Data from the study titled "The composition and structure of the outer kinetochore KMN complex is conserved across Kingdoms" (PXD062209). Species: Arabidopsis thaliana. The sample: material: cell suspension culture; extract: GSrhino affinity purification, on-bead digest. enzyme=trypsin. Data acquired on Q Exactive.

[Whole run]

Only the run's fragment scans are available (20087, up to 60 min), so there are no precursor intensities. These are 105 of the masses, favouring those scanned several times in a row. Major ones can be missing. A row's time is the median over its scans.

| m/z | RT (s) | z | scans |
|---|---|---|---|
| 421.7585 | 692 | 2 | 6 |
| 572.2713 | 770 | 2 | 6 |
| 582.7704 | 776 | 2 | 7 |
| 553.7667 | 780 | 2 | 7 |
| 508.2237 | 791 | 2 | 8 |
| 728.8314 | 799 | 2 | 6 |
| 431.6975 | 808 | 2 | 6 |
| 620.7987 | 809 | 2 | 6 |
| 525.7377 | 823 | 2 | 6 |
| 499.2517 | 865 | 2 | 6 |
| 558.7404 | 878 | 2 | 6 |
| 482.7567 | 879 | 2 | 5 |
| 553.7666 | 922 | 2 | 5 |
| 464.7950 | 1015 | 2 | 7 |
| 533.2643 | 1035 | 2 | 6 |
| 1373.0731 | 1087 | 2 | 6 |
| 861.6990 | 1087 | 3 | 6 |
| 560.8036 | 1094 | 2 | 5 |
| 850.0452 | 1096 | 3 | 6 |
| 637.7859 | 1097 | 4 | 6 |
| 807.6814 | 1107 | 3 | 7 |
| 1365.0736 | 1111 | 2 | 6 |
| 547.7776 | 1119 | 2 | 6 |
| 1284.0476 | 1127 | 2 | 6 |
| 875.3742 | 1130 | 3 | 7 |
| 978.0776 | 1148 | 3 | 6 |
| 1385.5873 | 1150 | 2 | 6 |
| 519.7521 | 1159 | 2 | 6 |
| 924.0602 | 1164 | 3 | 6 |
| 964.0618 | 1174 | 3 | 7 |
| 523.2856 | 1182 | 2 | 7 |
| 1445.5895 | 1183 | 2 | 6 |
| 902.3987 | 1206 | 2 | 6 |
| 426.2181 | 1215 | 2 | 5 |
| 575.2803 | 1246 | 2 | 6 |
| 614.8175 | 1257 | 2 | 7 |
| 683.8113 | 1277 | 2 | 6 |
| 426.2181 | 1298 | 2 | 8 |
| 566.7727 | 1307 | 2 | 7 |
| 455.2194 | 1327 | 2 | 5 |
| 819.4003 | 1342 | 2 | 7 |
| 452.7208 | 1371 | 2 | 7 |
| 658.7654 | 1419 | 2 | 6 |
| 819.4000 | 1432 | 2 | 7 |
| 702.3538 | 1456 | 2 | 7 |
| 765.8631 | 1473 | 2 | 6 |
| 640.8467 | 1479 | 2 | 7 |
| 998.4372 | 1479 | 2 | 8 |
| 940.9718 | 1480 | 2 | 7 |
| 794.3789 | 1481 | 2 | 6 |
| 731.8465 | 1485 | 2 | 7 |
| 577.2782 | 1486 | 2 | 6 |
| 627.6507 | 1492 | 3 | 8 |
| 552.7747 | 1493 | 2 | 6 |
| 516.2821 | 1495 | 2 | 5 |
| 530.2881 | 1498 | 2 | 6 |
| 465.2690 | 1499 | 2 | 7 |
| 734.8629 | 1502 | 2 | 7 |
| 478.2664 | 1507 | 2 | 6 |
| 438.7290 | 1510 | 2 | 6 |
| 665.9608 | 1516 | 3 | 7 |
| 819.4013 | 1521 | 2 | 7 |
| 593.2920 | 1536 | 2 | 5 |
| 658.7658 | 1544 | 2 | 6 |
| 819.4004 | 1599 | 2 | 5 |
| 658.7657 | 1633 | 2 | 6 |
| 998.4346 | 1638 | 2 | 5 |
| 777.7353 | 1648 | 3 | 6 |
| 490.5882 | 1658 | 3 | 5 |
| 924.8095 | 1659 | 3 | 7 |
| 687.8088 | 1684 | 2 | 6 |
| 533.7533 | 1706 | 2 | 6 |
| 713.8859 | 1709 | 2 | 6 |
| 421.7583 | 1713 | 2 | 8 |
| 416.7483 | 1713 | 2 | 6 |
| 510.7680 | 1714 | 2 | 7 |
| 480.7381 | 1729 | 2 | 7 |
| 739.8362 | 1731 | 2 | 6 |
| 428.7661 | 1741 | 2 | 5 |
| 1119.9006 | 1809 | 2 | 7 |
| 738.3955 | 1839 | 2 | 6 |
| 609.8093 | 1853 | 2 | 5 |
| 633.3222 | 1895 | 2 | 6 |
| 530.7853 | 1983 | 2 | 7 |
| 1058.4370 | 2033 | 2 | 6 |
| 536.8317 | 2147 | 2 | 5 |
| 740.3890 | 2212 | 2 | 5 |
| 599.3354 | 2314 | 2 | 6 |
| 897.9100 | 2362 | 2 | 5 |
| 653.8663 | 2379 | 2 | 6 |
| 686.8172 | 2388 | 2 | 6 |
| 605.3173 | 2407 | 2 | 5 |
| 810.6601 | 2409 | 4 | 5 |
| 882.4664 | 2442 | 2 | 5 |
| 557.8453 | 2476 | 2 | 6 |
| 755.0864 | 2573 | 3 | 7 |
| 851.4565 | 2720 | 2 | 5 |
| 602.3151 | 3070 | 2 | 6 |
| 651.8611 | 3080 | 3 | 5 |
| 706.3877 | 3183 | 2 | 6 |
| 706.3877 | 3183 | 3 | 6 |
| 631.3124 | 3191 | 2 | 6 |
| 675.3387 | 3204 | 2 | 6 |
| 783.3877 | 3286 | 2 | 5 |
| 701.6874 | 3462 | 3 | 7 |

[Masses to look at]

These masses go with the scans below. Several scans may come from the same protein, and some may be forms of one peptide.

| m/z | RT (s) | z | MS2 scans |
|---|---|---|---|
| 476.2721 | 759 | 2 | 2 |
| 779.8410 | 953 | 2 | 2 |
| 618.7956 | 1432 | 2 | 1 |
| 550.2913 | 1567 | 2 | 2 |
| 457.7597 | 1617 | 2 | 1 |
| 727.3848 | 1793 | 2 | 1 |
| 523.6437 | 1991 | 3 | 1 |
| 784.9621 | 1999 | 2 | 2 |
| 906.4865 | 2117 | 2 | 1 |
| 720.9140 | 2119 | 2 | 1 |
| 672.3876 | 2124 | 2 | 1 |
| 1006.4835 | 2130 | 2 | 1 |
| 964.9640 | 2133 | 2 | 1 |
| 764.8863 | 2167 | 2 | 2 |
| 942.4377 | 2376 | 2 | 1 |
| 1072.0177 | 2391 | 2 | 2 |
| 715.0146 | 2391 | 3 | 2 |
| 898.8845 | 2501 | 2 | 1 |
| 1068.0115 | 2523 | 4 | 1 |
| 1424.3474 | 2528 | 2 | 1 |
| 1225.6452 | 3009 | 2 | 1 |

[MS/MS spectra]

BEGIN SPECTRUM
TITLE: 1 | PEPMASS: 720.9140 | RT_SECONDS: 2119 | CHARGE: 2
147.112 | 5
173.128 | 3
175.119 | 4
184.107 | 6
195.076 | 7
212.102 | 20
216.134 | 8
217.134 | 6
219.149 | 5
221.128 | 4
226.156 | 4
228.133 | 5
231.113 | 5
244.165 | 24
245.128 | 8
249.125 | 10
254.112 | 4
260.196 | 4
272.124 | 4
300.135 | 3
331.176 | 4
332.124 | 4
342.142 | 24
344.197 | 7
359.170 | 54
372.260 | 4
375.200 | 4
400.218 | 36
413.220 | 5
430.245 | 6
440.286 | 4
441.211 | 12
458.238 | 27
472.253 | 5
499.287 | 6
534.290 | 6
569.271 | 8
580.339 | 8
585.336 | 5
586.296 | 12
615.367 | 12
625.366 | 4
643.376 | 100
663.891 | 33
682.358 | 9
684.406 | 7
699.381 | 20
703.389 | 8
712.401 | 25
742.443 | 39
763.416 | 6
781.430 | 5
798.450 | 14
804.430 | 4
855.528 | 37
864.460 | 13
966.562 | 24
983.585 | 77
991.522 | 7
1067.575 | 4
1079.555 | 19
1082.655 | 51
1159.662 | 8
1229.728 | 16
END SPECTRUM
Leading candidate: NPFVQLVPSSKPK [99%]
Assignments:
mz,ion
147.11,y1
184.11,a2
195.08,b2-NH3
212.10,b2
216.13,internal SK
217.13,internal PF-CO
226.16,y2-H2O
228.13,internal VQ
244.17,y2
245.13,internal PF
254.11,internal PSS-H2O
272.12,internal PSS
331.18,a3
342.14,b3-NH3
344.20,internal PFV
359.17,b3
372.26,y3
375.20,internal FVQ
400.22,internal PSSK
430.25,a4
440.29,internal VQLV
441.21,b4-NH3
458.24,b4
472.25,internal PFVQ
569.27,b5-NH3
585.34,internal PFVQL
586.30,b5
615.37,y11²⁺
625.37,y6-H2O
643.38,y6
663.89,y12²⁺
682.36,b6-NH3
684.41,internal PFVQLV
699.38,b6
712.40,prec-NH3²⁺
742.44,y7
798.45,b7
855.53,y8
966.56,y9-NH3
983.59,y9
1082.66,y10
1229.73,y11

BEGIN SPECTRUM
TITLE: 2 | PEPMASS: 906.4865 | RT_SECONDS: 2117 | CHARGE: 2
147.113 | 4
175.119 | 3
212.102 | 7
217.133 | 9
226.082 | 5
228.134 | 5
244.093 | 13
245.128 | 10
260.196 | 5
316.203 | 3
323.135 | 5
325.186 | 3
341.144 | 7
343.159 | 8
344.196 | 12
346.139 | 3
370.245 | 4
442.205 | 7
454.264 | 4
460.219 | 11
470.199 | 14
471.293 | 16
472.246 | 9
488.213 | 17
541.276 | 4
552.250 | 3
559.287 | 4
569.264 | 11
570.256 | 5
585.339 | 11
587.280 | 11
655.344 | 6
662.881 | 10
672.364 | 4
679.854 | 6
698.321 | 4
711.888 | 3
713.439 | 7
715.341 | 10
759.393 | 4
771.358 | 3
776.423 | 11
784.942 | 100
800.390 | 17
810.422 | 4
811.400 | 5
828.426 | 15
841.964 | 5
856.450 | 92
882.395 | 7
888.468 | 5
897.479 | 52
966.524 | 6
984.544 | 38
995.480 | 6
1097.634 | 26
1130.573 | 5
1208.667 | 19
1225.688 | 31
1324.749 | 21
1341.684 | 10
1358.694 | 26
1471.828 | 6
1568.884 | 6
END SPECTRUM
Leading candidate: ENPFVQLKPSSNPNLK [99%]
Assignments:
mz,ion
147.11,y1
212.10,internal NP
217.13,internal PF-CO
226.08,b2-H2O
228.13,internal VQ
244.09,b2
245.13,internal PF
260.20,y2
323.14,b3-H2O
325.19,internal PNL
341.14,b3
344.20,internal PFV
370.25,internal QLK
454.26,y4-NH3
460.22,a4
470.20,b4-H2O
471.29,y4
488.21,b4
559.29,a5
569.26,b5-H2O
570.26,b5-NH3
585.34,y5
587.28,b5
655.34,y6-NH3
662.88,y12²⁺
672.36,y6
698.32,b6-NH3
715.34,b6
759.39,y7
776.42,y14-NH3²⁺
784.94,y14²⁺
810.42,b7-H2O
811.40,b7-NH3
828.43,b7
841.96,y15²⁺
856.45,y8
897.48,prec-H2O²⁺
966.52,y9-H2O
984.54,y9
1097.63,y10
1208.67,y11-NH3
1225.69,y11
1324.75,y12
1341.68,b12
1471.83,y13
1568.88,y14

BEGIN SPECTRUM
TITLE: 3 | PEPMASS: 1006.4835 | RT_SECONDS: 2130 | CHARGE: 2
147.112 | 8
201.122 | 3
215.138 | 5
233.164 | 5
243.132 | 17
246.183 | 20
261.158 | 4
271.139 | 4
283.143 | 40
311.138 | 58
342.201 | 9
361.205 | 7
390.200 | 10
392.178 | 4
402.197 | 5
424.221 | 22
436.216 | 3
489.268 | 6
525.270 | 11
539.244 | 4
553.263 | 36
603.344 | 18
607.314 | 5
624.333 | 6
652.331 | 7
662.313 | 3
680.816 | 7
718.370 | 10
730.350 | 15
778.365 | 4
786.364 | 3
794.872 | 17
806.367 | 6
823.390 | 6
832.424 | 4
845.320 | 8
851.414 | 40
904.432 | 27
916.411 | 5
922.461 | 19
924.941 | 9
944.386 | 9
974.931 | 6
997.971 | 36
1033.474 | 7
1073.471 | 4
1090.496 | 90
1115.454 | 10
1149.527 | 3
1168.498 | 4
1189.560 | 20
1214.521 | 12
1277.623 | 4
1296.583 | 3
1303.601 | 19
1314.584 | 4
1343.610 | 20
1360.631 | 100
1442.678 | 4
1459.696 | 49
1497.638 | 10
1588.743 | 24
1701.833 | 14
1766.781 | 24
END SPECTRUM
Leading candidate: YFLEVGNVGEGEDNKDVK [99%]
Assignments:
mz,ion
147.11,y1
215.14,internal LE-CO
233.16,internal FL-CO
243.13,internal LE
246.18,y2
261.16,internal FL
271.14,internal VGN
283.14,a2
311.14,b2
342.20,internal LEV
361.21,y3
390.20,internal FLE
424.22,b3
489.27,internal FLEV
525.27,a4
553.26,b4
603.34,y5
624.33,a5
652.33,b5
680.82,y13²⁺
718.37,y6
730.35,y14²⁺
786.36,y15-NH3²⁺
794.87,y15²⁺
806.37,b7-NH3
823.39,b7
851.41,y16²⁺
904.43,y8
922.46,b8
924.94,y17²⁺
997.97,prec-NH3²⁺
1033.47,y9
1073.47,y10-NH3
1090.50,y10
1189.56,y11
1303.60,y12
1343.61,y13-NH3
1360.63,y13
1442.68,y14-NH3
1459.70,y14
1588.74,y15
1701.83,y16
1766.78,b16

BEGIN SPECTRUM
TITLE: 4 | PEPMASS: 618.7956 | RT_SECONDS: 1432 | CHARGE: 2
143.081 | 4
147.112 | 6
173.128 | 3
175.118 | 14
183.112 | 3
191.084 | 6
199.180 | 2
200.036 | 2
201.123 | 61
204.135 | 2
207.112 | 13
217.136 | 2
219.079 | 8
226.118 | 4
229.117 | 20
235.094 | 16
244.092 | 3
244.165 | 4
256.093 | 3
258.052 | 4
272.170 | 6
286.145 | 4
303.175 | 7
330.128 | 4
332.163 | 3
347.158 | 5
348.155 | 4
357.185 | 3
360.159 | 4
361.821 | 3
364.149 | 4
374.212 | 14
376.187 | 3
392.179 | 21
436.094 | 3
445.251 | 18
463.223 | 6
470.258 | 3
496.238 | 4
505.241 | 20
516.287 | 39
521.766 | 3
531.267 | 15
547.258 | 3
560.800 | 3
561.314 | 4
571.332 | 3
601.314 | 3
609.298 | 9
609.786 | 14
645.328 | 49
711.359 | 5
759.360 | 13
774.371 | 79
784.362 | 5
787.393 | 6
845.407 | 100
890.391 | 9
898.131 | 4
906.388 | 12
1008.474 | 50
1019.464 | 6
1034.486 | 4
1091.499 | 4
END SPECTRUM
Leading candidate: DLYAEEAAAQR [99%]
Assignments:
mz,ion
143.08,internal AA
175.12,y1
201.12,a2
229.12,b2
303.18,y2
330.13,internal AEE
357.19,y3-NH3
364.15,internal YAE
374.21,y3
392.18,b3
445.25,y4
516.29,y5
609.79,prec-H2O²⁺
645.33,y6
774.37,y7
845.41,y8
1008.47,y9

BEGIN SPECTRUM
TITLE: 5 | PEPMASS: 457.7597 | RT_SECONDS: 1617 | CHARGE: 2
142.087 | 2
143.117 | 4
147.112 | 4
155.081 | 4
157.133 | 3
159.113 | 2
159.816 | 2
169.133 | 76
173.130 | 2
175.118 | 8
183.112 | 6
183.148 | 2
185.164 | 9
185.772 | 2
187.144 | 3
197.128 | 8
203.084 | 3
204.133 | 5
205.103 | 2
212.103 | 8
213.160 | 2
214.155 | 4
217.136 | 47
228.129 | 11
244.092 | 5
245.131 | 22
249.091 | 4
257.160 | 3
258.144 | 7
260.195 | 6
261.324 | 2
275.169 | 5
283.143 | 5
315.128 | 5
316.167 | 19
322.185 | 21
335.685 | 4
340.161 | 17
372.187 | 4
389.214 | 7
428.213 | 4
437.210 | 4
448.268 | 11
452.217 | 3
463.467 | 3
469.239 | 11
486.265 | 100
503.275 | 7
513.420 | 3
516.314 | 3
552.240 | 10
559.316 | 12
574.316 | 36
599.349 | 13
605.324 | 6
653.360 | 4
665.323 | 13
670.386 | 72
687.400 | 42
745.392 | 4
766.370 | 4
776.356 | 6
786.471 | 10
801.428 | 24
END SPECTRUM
Leading candidate: LMALPNQK [99%]
Assignments:
mz,ion
147.11,y1
203.08,internal MA
212.10,internal PN
217.14,a2
245.13,b2
257.16,y2-H2O
258.14,y2-NH3
275.17,y2
316.17,b3
340.16,internal PNQ
372.19,y3-NH3
389.21,y3
469.24,y4-NH3
486.27,y4
599.35,y5
653.36,y6-NH3
670.39,y6
801.43,y7

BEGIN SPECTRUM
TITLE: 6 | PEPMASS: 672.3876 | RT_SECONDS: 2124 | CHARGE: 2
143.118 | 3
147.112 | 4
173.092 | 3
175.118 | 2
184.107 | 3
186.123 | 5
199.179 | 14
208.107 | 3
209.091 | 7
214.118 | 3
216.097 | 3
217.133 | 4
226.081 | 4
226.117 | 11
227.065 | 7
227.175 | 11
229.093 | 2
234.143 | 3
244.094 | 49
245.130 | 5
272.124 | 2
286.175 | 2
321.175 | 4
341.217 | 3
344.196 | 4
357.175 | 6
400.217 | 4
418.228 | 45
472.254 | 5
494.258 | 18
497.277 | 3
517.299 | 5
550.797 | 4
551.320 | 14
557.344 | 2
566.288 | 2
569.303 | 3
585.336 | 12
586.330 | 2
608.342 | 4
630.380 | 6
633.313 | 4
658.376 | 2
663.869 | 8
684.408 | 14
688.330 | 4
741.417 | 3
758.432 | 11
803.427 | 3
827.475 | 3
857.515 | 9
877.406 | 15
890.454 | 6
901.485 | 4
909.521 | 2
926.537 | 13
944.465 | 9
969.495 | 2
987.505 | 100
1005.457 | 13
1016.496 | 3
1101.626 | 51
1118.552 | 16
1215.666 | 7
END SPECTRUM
Leading candidate: KNPFVQLVPSSK [99%]
Assignments:
mz,ion
147.11,y1
226.12,b2-NH3
234.14,y2
272.12,internal PSS
321.18,y3
341.22,internal VQL
344.20,internal PFV
400.22,y4-H2O
418.23,y4
472.25,internal PFVQ
517.30,y5
551.32,y10²⁺
569.30,b5-NH3
585.34,internal PFVQL
586.33,b5
608.34,y11²⁺
630.38,y6
663.87,prec-NH3²⁺
684.41,internal PFVQLV
741.42,y7-NH3
758.43,y7
827.48,b7
857.52,y8
909.52,b8-NH3
926.54,b8
1101.63,y10
1215.67,y11

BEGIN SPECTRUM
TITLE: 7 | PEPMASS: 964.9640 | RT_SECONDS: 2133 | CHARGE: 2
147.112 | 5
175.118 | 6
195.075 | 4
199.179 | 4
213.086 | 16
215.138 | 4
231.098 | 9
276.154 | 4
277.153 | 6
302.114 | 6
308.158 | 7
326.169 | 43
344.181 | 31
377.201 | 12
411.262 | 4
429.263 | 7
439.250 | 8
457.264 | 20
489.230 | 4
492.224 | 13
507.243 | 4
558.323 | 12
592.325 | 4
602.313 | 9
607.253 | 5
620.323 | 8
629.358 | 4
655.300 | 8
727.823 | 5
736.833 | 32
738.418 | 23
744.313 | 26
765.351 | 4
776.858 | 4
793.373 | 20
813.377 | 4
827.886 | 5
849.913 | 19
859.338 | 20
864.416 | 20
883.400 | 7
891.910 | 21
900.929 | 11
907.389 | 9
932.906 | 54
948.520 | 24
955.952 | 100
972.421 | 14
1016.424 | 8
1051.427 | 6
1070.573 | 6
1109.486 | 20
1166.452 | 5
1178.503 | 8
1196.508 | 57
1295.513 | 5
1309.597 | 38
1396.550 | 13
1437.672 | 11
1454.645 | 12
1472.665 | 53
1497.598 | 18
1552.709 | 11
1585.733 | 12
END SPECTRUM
Leading candidate: ETLIYLSHLDHDDTEK [99%]
Assignments:
mz,ion
147.11,y1
213.09,b2-H2O
215.14,internal TL
231.10,b2
276.15,y2
277.15,internal IY
326.17,b3-H2O
344.18,b3
377.20,y3
439.25,b4-H2O
457.26,b4
492.22,y4
602.31,b5-H2O
607.25,y5
620.32,b5
655.30,y11²⁺
727.82,y12-H2O²⁺
736.83,y12²⁺
744.31,y6
776.86,b13²⁺
793.37,y13²⁺
849.91,y14²⁺
859.34,y7
891.91,b15²⁺
955.95,prec-H2O²⁺
972.42,y8
1070.57,b9
1109.49,y9
1178.50,y10-H2O
1196.51,y10
1309.60,y11
1437.67,b12
1454.65,y12-H2O
1472.67,y12
1552.71,b13
1585.73,y13

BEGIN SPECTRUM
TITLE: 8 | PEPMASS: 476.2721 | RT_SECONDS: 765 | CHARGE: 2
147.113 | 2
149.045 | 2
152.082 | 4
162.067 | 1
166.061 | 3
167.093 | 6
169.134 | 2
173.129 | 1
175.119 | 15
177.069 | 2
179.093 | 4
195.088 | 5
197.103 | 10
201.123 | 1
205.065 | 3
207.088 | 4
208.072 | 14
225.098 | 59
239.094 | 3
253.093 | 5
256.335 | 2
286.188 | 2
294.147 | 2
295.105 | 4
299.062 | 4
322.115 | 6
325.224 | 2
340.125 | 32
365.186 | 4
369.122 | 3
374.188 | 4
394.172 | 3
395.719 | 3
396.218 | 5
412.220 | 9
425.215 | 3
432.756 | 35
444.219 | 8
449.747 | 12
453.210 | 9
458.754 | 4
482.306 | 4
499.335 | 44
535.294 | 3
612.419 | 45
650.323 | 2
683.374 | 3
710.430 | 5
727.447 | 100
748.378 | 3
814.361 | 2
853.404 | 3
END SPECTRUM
Leading candidate: SHDLPVKR [99%]
Assignments:
mz,ion
175.12,y1
197.10,a2
207.09,b2-H2O
225.10,b2
253.09,internal HD
286.19,y2-NH3
322.12,b3-H2O
325.22,internal PVK
340.13,b3
425.22,a4
432.76,y7²⁺
453.21,b4
482.31,y4-NH3
499.34,y4
612.42,y5
727.45,y6

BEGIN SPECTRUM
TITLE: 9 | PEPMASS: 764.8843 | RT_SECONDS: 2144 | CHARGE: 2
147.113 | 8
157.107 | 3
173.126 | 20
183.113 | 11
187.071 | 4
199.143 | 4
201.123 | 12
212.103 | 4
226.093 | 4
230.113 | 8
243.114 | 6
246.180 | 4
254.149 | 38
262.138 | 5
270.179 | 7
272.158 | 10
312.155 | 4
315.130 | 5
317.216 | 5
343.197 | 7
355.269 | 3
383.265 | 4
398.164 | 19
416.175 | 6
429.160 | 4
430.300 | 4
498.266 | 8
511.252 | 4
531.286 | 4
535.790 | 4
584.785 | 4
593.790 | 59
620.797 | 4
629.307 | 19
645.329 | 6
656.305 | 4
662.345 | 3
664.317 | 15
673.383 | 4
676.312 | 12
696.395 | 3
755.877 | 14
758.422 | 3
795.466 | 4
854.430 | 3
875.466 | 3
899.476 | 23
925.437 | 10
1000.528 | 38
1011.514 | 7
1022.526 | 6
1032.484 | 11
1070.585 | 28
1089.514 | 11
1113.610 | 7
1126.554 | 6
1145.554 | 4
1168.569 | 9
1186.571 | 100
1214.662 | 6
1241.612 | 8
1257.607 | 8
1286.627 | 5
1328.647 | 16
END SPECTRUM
Leading candidate: LSAAPSEDLFHVDK [99%]
Assignments:
mz,ion
147.11,y1
173.13,a2
183.11,b2-H2O
201.12,b2
212.10,internal SAA-H2O
230.11,internal SAA
254.15,b3-H2O
262.14,y2
272.16,b3
343.20,b4
429.16,internal PSED
498.27,y4
584.79,b11²⁺
593.79,y10²⁺
620.80,y11-NH3²⁺
629.31,y11²⁺
645.33,y5
656.31,y12-NH3²⁺
755.88,prec-H2O²⁺
758.42,y6
1089.51,y9
1168.57,b11
1186.57,y10
1257.61,y11
1328.65,y12

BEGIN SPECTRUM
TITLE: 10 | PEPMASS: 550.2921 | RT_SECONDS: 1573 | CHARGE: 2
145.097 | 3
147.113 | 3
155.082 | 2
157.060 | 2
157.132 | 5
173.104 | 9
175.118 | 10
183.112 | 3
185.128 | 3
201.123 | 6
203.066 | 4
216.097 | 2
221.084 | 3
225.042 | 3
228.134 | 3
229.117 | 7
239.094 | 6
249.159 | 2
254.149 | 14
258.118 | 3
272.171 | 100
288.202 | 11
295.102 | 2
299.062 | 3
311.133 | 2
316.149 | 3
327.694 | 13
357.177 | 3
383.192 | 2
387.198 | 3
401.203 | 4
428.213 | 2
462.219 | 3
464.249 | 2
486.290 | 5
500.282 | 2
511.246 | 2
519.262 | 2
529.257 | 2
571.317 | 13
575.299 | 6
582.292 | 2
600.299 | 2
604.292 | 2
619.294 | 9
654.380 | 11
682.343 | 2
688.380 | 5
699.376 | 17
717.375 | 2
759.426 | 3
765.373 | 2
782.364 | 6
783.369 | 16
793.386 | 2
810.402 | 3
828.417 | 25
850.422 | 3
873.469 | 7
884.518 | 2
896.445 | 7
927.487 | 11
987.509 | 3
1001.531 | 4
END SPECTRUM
Leading candidate: ATVEQALDPR [99%]
Assignments:
mz,ion
145.10,a2
155.08,b2-H2O
157.13,internal AL-CO
175.12,y1
183.11,internal TV-H2O
185.13,internal AL
201.12,internal TV
229.12,internal VE
254.15,b3-H2O
272.17,y2
357.18,internal VEQ
383.19,b4-H2O
387.20,y3
401.20,b4
428.21,internal VEQA
464.25,y8²⁺
500.28,y4
511.25,b5-H2O
529.26,b5
571.32,y5
582.29,b6-H2O
600.30,b6
682.34,y6-NH3
699.38,y6
810.40,b8-H2O
828.42,b8
927.49,y8

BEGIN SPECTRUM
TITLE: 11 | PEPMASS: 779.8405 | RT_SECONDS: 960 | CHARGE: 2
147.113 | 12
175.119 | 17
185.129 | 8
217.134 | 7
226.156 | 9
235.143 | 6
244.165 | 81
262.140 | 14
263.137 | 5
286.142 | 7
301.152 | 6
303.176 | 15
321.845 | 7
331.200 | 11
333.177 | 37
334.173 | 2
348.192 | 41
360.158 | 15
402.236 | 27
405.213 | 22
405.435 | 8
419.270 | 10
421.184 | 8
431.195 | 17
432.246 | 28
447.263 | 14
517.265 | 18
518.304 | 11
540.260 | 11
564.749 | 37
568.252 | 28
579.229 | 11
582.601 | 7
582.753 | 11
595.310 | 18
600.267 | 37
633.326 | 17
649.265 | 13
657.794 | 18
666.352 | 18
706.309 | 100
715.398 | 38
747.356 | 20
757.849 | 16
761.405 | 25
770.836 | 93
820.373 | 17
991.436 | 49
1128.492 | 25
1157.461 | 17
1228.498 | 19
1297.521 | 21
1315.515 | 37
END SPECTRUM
Leading candidate: FPDAHGNSTDDASPK [99%]
Assignments:
mz,ion
147.11,y1
217.13,a2
226.16,y2-H2O
244.17,y2
331.20,y3
360.16,b3
402.24,y4
421.18,internal PDAH
431.20,b4
517.27,y5
540.26,a5
564.75,y11²⁺
568.25,b5
579.23,b11²⁺
600.27,y12²⁺
649.27,b13-H2O²⁺
657.79,y13²⁺
706.31,y14²⁺
770.84,prec-H2O²⁺
820.37,y8
991.44,y10
1128.49,y11
1157.46,b11
1228.50,b12
1297.52,b13-H2O
1315.52,b13

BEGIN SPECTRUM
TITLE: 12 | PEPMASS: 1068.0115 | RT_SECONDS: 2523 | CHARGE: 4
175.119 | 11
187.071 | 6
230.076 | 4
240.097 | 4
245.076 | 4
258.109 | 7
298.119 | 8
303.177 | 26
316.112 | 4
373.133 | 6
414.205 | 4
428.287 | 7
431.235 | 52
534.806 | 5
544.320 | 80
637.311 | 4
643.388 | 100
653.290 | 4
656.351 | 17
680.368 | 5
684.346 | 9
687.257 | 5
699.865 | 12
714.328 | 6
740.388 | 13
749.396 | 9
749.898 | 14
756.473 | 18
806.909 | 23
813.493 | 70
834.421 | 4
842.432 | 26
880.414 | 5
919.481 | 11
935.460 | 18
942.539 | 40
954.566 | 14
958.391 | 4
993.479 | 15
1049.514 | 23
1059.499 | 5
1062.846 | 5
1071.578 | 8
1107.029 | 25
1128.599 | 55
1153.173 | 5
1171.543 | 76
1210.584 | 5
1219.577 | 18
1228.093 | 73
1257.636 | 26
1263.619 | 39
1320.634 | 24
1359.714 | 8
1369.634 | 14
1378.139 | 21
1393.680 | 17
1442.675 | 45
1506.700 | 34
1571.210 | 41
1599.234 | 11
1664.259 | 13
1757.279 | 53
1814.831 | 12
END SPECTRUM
Leading candidate: KKPAESSLLNNESVDAGEDLDEIANDEQEGEEGIVLQQR [99%]
Assignments:
mz,ion
175.12,y1
187.07,internal DA
230.08,internal ND
240.10,internal EQ-H2O
245.08,internal ED
258.11,internal EQ
303.18,y2
316.11,internal EGE
373.13,internal DEQ
414.21,y3-NH3
431.24,y3
534.81,b10²⁺
544.32,y4
643.39,y5
656.35,b12²⁺
684.35,y12-H2O²⁺
699.87,b13²⁺
740.39,b14-H2O²⁺
749.40,b14²⁺
749.90,b14²⁺+i
756.47,y6
806.91,b15²⁺
813.49,y7
842.43,b16²⁺
935.46,b18²⁺
942.54,y8
954.57,b9
1049.51,b20²⁺
1071.58,y9
1107.03,b21²⁺
1128.60,y10
1171.54,b22²⁺
1219.58,b23-NH3²⁺
1228.09,b23²⁺
1257.64,y11
1263.62,b24²⁺
1320.63,b25²⁺
1369.63,b26-NH3²⁺
1378.14,b26²⁺
1442.68,b27²⁺
1506.70,b28²⁺
1571.21,b29²⁺
1664.26,b31²⁺
1757.28,b33²⁺
1814.83,y16

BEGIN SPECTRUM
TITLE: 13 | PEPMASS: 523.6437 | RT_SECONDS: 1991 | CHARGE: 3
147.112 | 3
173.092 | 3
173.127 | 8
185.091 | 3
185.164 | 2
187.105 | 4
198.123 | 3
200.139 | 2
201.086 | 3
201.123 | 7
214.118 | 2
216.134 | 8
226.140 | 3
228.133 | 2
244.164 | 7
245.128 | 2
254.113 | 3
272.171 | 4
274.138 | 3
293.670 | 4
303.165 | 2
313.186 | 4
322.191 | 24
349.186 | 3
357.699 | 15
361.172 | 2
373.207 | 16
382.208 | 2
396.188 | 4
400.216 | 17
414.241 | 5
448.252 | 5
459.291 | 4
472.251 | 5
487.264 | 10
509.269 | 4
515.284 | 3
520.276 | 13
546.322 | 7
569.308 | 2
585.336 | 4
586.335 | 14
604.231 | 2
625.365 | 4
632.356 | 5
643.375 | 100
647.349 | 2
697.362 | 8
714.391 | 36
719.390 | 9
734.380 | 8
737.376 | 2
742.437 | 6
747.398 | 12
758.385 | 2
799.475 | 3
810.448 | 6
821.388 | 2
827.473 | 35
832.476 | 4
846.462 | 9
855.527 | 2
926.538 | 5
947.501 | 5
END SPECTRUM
Relative to scan 1, the neutral mass is about 128.10 Da heavier. Recurring here: that scan's y1, y2, y6, y7 and y8. Moved by the same mass: that scan's b3 to 487.26 (b4 here), b4 to 586.34 (b5 here), b5 to 714.39 (b6 here), b6 to 827.47 (b7 here), b7 to 926.54 (b8 here).
Leading candidate: KNPFVQLVPSSKPK [99%]
Assignments:
mz,ion
147.11,y1
185.09,internal PS
198.12,internal SK-H2O
200.14,internal VQ-CO
216.13,internal SK
228.13,internal VQ
244.16,y2
245.13,internal PF
293.67,b5²⁺
303.17,internal SSK
313.19,y6-H2O²⁺
322.19,y6²⁺
349.19,b6-NH3²⁺
357.70,b6²⁺
400.22,internal PSSK
414.24,b7²⁺
459.29,y4
472.25,internal PFVQ
487.26,b4
546.32,y5
569.31,b5-NH3
585.34,internal PFVQL
586.34,b5
625.37,y6-H2O
643.38,y6
697.36,b6-NH3
714.39,b6
742.44,y7
799.48,a7
810.45,b7-NH3
827.47,b7
855.53,y8
926.54,b8
Probable second peptide in the scan: VDISGVTLDK (2+, m/z 523.79): y6 632.36, y7 719.39, y8 832.48, y9 947.50

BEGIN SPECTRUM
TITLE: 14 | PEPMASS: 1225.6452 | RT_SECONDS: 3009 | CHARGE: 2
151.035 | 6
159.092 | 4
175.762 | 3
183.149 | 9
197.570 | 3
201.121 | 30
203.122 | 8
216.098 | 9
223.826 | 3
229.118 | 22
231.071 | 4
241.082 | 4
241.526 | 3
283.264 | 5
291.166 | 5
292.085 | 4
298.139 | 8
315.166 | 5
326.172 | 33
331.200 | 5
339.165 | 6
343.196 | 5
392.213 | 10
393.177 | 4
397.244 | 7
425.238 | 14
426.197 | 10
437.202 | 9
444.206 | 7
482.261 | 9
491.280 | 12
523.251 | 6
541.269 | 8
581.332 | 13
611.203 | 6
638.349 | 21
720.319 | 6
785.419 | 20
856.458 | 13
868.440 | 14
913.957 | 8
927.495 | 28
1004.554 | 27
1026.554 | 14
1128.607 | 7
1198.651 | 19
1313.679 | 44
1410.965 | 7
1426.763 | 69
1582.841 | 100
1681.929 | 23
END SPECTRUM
Leading candidate: DLSQPIDVGVLDATVAAFFVTGSK [99%]
Assignments:
mz,ion
201.12,a2
216.10,internal SQ
229.12,b2
291.17,y3
298.14,b3-H2O
326.17,internal PID
343.20,internal ATVA
392.21,y4
425.24,internal PIDV
426.20,b4-H2O
444.21,b4
482.26,internal PIDVG
491.28,y5
523.25,b5-H2O
541.27,b5
581.33,internal PIDVGV
638.35,y6
785.42,y7
856.46,y8
868.44,b8
927.50,y9
1026.55,y10
1198.65,y12
1313.68,y13
1426.76,y14
1582.84,y16
1681.93,y17

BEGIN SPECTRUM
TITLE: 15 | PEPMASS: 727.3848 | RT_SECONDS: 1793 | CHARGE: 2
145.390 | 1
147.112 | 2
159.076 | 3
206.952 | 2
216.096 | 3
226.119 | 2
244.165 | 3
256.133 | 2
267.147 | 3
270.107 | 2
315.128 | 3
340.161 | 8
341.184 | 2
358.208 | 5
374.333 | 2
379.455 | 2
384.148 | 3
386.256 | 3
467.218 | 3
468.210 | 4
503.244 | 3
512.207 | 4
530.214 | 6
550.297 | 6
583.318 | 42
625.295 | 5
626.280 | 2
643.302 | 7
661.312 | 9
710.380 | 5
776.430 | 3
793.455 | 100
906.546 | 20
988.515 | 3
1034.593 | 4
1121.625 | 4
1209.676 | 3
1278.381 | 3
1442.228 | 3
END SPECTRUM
Leading candidate: not identified

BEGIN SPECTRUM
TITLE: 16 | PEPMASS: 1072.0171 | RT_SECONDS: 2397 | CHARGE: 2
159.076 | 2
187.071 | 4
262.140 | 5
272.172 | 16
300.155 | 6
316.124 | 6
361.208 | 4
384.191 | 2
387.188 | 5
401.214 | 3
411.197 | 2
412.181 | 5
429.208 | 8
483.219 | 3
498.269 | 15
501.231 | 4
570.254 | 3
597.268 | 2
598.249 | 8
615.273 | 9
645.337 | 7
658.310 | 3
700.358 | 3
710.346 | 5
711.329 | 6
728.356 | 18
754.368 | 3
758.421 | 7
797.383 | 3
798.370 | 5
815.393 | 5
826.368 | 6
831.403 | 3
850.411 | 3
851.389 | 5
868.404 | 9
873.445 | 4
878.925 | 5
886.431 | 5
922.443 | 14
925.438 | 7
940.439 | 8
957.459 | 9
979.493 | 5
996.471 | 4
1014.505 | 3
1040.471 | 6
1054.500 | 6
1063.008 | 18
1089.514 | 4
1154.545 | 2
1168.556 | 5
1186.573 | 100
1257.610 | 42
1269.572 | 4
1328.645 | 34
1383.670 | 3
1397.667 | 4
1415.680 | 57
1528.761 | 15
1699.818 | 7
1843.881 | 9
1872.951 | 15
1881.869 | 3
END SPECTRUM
Relative to scan 9, the neutral mass is about 614.27 Da heavier. Shared peaks include scan 9's y2, y4, y5, y6, y9, y10, y11 and y12. Moved by the same mass: that scan's b2 to 815.39 (b9 here), b3 to 886.43 (b10 here), b4 to 957.46 (b11 here).
Leading candidate: DALSGGNLSAAPSEDLFHVDK [99%]
Assignments:
mz,ion
159.08,a2
187.07,b2
262.14,y2
300.16,b3
316.12,internal SGGN
361.21,y3
387.19,b4
483.22,b6-H2O
498.27,y4
501.23,b6
597.27,b7-H2O
598.25,b7-NH3
615.27,b7
645.34,y5
700.36,a8
710.35,b8-H2O
711.33,b8-NH3
728.36,b8
758.42,y6
797.38,b9-H2O
798.37,b9-NH3
815.39,b9
850.41,y16²⁺
873.45,y7
878.93,y17²⁺
886.43,b10
922.44,y18²⁺
940.44,b11-NH3
957.46,b11
1014.51,y20²⁺
1063.01,prec-H2O²⁺
1089.51,y9
1168.56,y10-H2O
1186.57,y10
1257.61,y11
1328.65,y12
1397.67,y13-H2O
1415.68,y13
1528.76,y14
1699.82,y16
1843.88,y18

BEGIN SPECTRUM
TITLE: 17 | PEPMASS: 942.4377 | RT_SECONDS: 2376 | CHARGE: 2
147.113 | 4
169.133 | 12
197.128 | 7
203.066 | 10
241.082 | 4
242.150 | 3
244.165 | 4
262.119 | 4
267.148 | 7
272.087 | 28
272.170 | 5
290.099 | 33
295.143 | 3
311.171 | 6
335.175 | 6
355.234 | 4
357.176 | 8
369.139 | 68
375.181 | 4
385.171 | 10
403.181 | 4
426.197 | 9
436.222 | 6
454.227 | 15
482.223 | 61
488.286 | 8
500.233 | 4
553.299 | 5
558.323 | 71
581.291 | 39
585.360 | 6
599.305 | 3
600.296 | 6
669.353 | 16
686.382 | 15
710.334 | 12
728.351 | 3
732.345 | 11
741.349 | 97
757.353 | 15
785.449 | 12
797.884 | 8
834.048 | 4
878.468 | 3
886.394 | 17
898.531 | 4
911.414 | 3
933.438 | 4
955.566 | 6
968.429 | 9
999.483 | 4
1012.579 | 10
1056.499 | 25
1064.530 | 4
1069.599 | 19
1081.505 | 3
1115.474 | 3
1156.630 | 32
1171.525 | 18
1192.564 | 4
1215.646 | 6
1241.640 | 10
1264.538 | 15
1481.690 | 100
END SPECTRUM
Leading candidate: SDSLPVNDGLESSFTGMK [99%]
Assignments:
mz,ion
147.11,y1
169.13,internal PV-CO
197.13,internal PV
203.07,b2
272.09,b3-H2O
290.10,b3
311.17,internal PVN
335.18,y3
385.17,b4-H2O
403.18,b4
426.20,internal PVND
436.22,y4
482.22,b5-H2O
500.23,b5
581.29,b6-H2O
599.31,b6
732.35,y14-H2O²⁺
741.35,y14²⁺
757.35,y7
797.88,y15²⁺
886.39,y8
933.44,prec-H2O²⁺
999.48,y9
1056.50,y10
1171.53,y11
1481.69,y14

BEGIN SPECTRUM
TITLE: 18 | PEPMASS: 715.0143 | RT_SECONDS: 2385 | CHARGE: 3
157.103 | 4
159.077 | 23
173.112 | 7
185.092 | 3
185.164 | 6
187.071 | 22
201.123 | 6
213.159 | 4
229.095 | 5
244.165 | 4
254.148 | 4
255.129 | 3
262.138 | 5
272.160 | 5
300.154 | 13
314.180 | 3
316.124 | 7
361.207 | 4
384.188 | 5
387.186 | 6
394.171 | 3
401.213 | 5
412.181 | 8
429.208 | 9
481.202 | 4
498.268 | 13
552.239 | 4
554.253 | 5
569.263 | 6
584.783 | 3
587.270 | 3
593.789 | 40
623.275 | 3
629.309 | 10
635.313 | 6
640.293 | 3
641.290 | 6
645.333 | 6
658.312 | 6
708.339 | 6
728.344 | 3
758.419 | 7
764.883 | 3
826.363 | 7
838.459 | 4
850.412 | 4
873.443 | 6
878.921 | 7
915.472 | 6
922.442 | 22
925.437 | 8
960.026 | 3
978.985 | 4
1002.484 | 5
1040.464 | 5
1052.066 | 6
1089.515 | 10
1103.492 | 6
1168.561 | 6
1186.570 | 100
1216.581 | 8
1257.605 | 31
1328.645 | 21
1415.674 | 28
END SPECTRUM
The same neutral mass as scan 16, in a different charge state and at about the same time. Recurring here: scan 16's y9, y10, y11, y12, y13, y16²⁺, y17²⁺ and y18²⁺.
Leading candidate: DALSGGNLSAAPSEDLFHVDK [99%]
Assignments:
mz,ion
159.08,a2
185.09,internal PS
187.07,b2
201.12,internal LS
262.14,y2
272.16,a3
300.15,b3
316.12,internal SGGN
361.21,y3
387.19,b4
498.27,y4
584.78,y10-H2O²⁺
593.79,y10²⁺
629.31,y11²⁺
645.33,y5
708.34,y13²⁺
758.42,y6
764.88,y14²⁺
850.41,y16²⁺
873.44,y7
878.92,y17²⁺
922.44,y18²⁺
978.99,y19²⁺
1002.48,y8
1089.52,y9
1168.56,y10-H2O
1186.57,y10
1257.61,y11
1328.65,y12
1415.67,y13

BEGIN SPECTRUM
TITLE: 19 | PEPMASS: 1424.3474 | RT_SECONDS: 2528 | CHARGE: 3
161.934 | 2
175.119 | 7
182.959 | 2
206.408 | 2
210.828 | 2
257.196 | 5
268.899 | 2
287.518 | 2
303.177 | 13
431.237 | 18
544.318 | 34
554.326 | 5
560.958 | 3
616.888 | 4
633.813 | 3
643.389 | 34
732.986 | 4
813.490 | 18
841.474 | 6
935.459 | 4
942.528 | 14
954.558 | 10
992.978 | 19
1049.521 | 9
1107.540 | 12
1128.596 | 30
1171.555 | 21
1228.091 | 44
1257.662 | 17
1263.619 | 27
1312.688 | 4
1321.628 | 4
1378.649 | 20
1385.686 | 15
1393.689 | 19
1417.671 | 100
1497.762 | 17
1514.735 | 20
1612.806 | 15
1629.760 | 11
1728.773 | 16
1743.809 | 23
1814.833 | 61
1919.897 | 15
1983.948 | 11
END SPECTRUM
Leading candidate: KKPAESSLLNNESVDAGEDLDEIANDEQEGEEGIVLQQR via the M+2 peak [98%]
Assignments:
mz,ion
175.12,y1
257.20,b2
303.18,y2
431.24,y3
544.32,y4
554.33,b5
643.39,y5
813.49,y7
841.47,b8
935.46,b18²⁺
942.53,y8
954.56,b9
992.98,b19²⁺
1049.52,b20²⁺
1128.60,y10
1171.56,b22²⁺
1228.09,b23²⁺
1257.66,y11
1263.62,b24²⁺
1385.69,y12
1417.67,prec-H2O³⁺
1497.76,b14
1514.74,y13
1612.81,b15
1629.76,y14
1728.77,b32²⁺
1743.81,y15
1814.83,y16
1919.90,b36²⁺
1983.95,b37²⁺

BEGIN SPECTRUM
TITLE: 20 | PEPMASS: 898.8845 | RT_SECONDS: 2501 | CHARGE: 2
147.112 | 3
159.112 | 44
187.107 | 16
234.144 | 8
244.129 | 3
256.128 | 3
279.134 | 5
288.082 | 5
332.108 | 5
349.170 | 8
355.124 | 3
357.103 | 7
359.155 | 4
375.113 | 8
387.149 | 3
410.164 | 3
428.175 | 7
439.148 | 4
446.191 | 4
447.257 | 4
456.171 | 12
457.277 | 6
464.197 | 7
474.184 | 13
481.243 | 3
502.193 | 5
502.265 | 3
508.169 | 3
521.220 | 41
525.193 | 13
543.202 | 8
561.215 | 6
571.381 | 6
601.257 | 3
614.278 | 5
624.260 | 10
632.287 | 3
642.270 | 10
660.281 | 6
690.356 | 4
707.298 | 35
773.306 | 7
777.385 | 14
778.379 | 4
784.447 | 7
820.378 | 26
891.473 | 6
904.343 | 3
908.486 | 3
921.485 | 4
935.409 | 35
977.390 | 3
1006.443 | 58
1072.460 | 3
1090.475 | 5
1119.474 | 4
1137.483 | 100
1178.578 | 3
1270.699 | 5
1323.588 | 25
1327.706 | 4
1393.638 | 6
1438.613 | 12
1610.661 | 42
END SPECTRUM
Leading candidate: SVGDDSVMADLWGDDSK [99%]
Assignments:
mz,ion
147.11,y1
159.11,a2
187.11,b2
234.14,y2
244.13,b3
288.08,internal GDD
349.17,y3
359.16,b4
375.11,internal GDDS
387.15,internal VGDD
446.19,y4-H2O
456.17,b5-H2O
464.20,y4
474.18,b5
521.22,y5
543.20,b6-H2O
561.22,b6
632.29,a7
642.27,b7-H2O
660.28,b7
707.30,y6
773.31,b8-H2O
820.38,y7
935.41,y8
977.39,b10
1006.44,y9
1072.46,b11-H2O
1090.48,b11
1119.47,y10-H2O
1137.48,y10
1323.59,y12
1438.61,y13
1610.66,y15

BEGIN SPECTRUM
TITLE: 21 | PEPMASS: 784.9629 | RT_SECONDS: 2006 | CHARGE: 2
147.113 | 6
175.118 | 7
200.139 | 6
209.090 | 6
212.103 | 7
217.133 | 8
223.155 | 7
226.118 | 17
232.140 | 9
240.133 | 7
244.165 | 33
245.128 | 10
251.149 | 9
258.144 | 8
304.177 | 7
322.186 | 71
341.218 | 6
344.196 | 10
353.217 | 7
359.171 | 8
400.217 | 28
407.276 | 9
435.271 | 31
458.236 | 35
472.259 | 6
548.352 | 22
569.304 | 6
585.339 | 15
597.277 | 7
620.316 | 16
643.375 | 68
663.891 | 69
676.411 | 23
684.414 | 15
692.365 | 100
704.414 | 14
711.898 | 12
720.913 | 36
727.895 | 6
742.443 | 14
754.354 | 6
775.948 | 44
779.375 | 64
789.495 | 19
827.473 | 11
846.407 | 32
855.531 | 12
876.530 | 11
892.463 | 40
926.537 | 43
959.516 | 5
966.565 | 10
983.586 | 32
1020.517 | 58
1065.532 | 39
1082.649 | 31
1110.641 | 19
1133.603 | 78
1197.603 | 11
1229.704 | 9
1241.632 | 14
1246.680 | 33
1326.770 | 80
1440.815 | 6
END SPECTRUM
The same neutral mass as scan 13, in a different charge state and at about the same time. The peaks in common include scan 13's b7, b8, y1, y2, y6, y7 and y8.
Leading candidate: KNPFVQLVPSSKPK [99%]
Assignments:
mz,ion
147.11,y1
212.10,internal NP
217.13,internal PF-CO
226.12,b2-NH3
244.17,y2
245.13,internal PF
322.19,b3-H2O
341.22,internal VQL
344.20,internal PFV
359.17,internal NPF
400.22,internal PSSK
458.24,internal NPFV
569.30,b5-NH3
585.34,internal PFVQL
643.38,y6
663.89,y12²⁺
711.90,b13²⁺
720.91,y13²⁺
742.44,y7
775.95,prec-H2O²⁺
827.47,b7
855.53,y8
926.54,b8
966.57,y9-NH3
983.59,y9
1082.65,y10
1110.64,b10
1229.70,y11
1326.77,y12
1440.82,y13

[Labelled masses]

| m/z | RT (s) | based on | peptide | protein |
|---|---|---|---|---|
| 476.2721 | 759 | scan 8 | SHDLPVKR | At2g40430 |
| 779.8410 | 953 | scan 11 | FPDAHGNSTDDASPK | Transducin/WD40 repeat-like superfamily protein (A0A1P8AW47) |
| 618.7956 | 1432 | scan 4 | DLYAEEAAAQR | XPO1 |
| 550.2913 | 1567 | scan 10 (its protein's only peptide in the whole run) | ATVEQALDPR | Serine/threonine-protein kinase RIO1 (A0A5S9Y8X2) (rests on one peptide) |
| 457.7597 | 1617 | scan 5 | LMALPNQK | XPO1 (or a close relative) |
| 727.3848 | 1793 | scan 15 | unknown | - |
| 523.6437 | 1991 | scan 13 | KNPFVQLVPSSKPK | At2g40430 |
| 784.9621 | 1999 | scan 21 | KNPFVQLVPSSKPK | At2g40430 |
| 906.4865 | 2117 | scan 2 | ENPFVQLKPSSNPNLK | a variant or close relative of At2g40430 |
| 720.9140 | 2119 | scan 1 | NPFVQLVPSSKPK | At2g40430 |
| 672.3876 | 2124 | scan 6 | KNPFVQLVPSSK | At2g40430 |
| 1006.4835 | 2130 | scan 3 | YFLEVGNVGEGEDNKDVK | At2g40430 |
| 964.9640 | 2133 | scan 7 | ETLIYLSHLDHDDTEK | XPO1 |
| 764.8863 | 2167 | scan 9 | LSAAPSEDLFHVDK | At2g40430 |
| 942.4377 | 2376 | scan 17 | SDSLPVNDGLESSFTGMK | EIF2B |
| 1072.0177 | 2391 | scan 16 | DALSGGNLSAAPSEDLFHVDK | At2g40430 |
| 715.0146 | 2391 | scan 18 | DALSGGNLSAAPSEDLFHVDK | At2g40430 |
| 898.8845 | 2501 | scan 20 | SVGDDSVMADLWGDDSK | At2g40430 |
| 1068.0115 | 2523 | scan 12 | KKPAESSLLNNESVDAGEDLDEIANDEQEGEEGIVLQQR | a variant or close relative of EIF2B |
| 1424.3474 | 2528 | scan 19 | KKPAESSLLNNESVDAGEDLDEIANDEQEGEEGIVLQQR via the M+2 peak | a variant or close relative of EIF2B |
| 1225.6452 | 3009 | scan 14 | DLSQPIDVGVLDATVAAFFVTGSK | XPO1 |

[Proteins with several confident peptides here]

- Scans 1, 2, 3, 6, 8, 9, 13, 16, 18, 20 and 21: 9 peptides of Ribosome biogenesis protein NOP53 (At2g40430, O22892) or of its close relatives.
- Scans 4, 5, 7 and 14: 4 peptides of Protein EXPORTIN 1A (XPO1, Q9SMV6). These scans cover residues 8-31, 462-477, 660-667 and 1039-1049 of its 1075 residues. 1 of the peptides could also come from a close relative.
- Scans 12, 17 and 19: 2 peptides of Eukaryotic translation initiation factor 2 subunit beta (EIF2B, Q41969) or of its close relatives.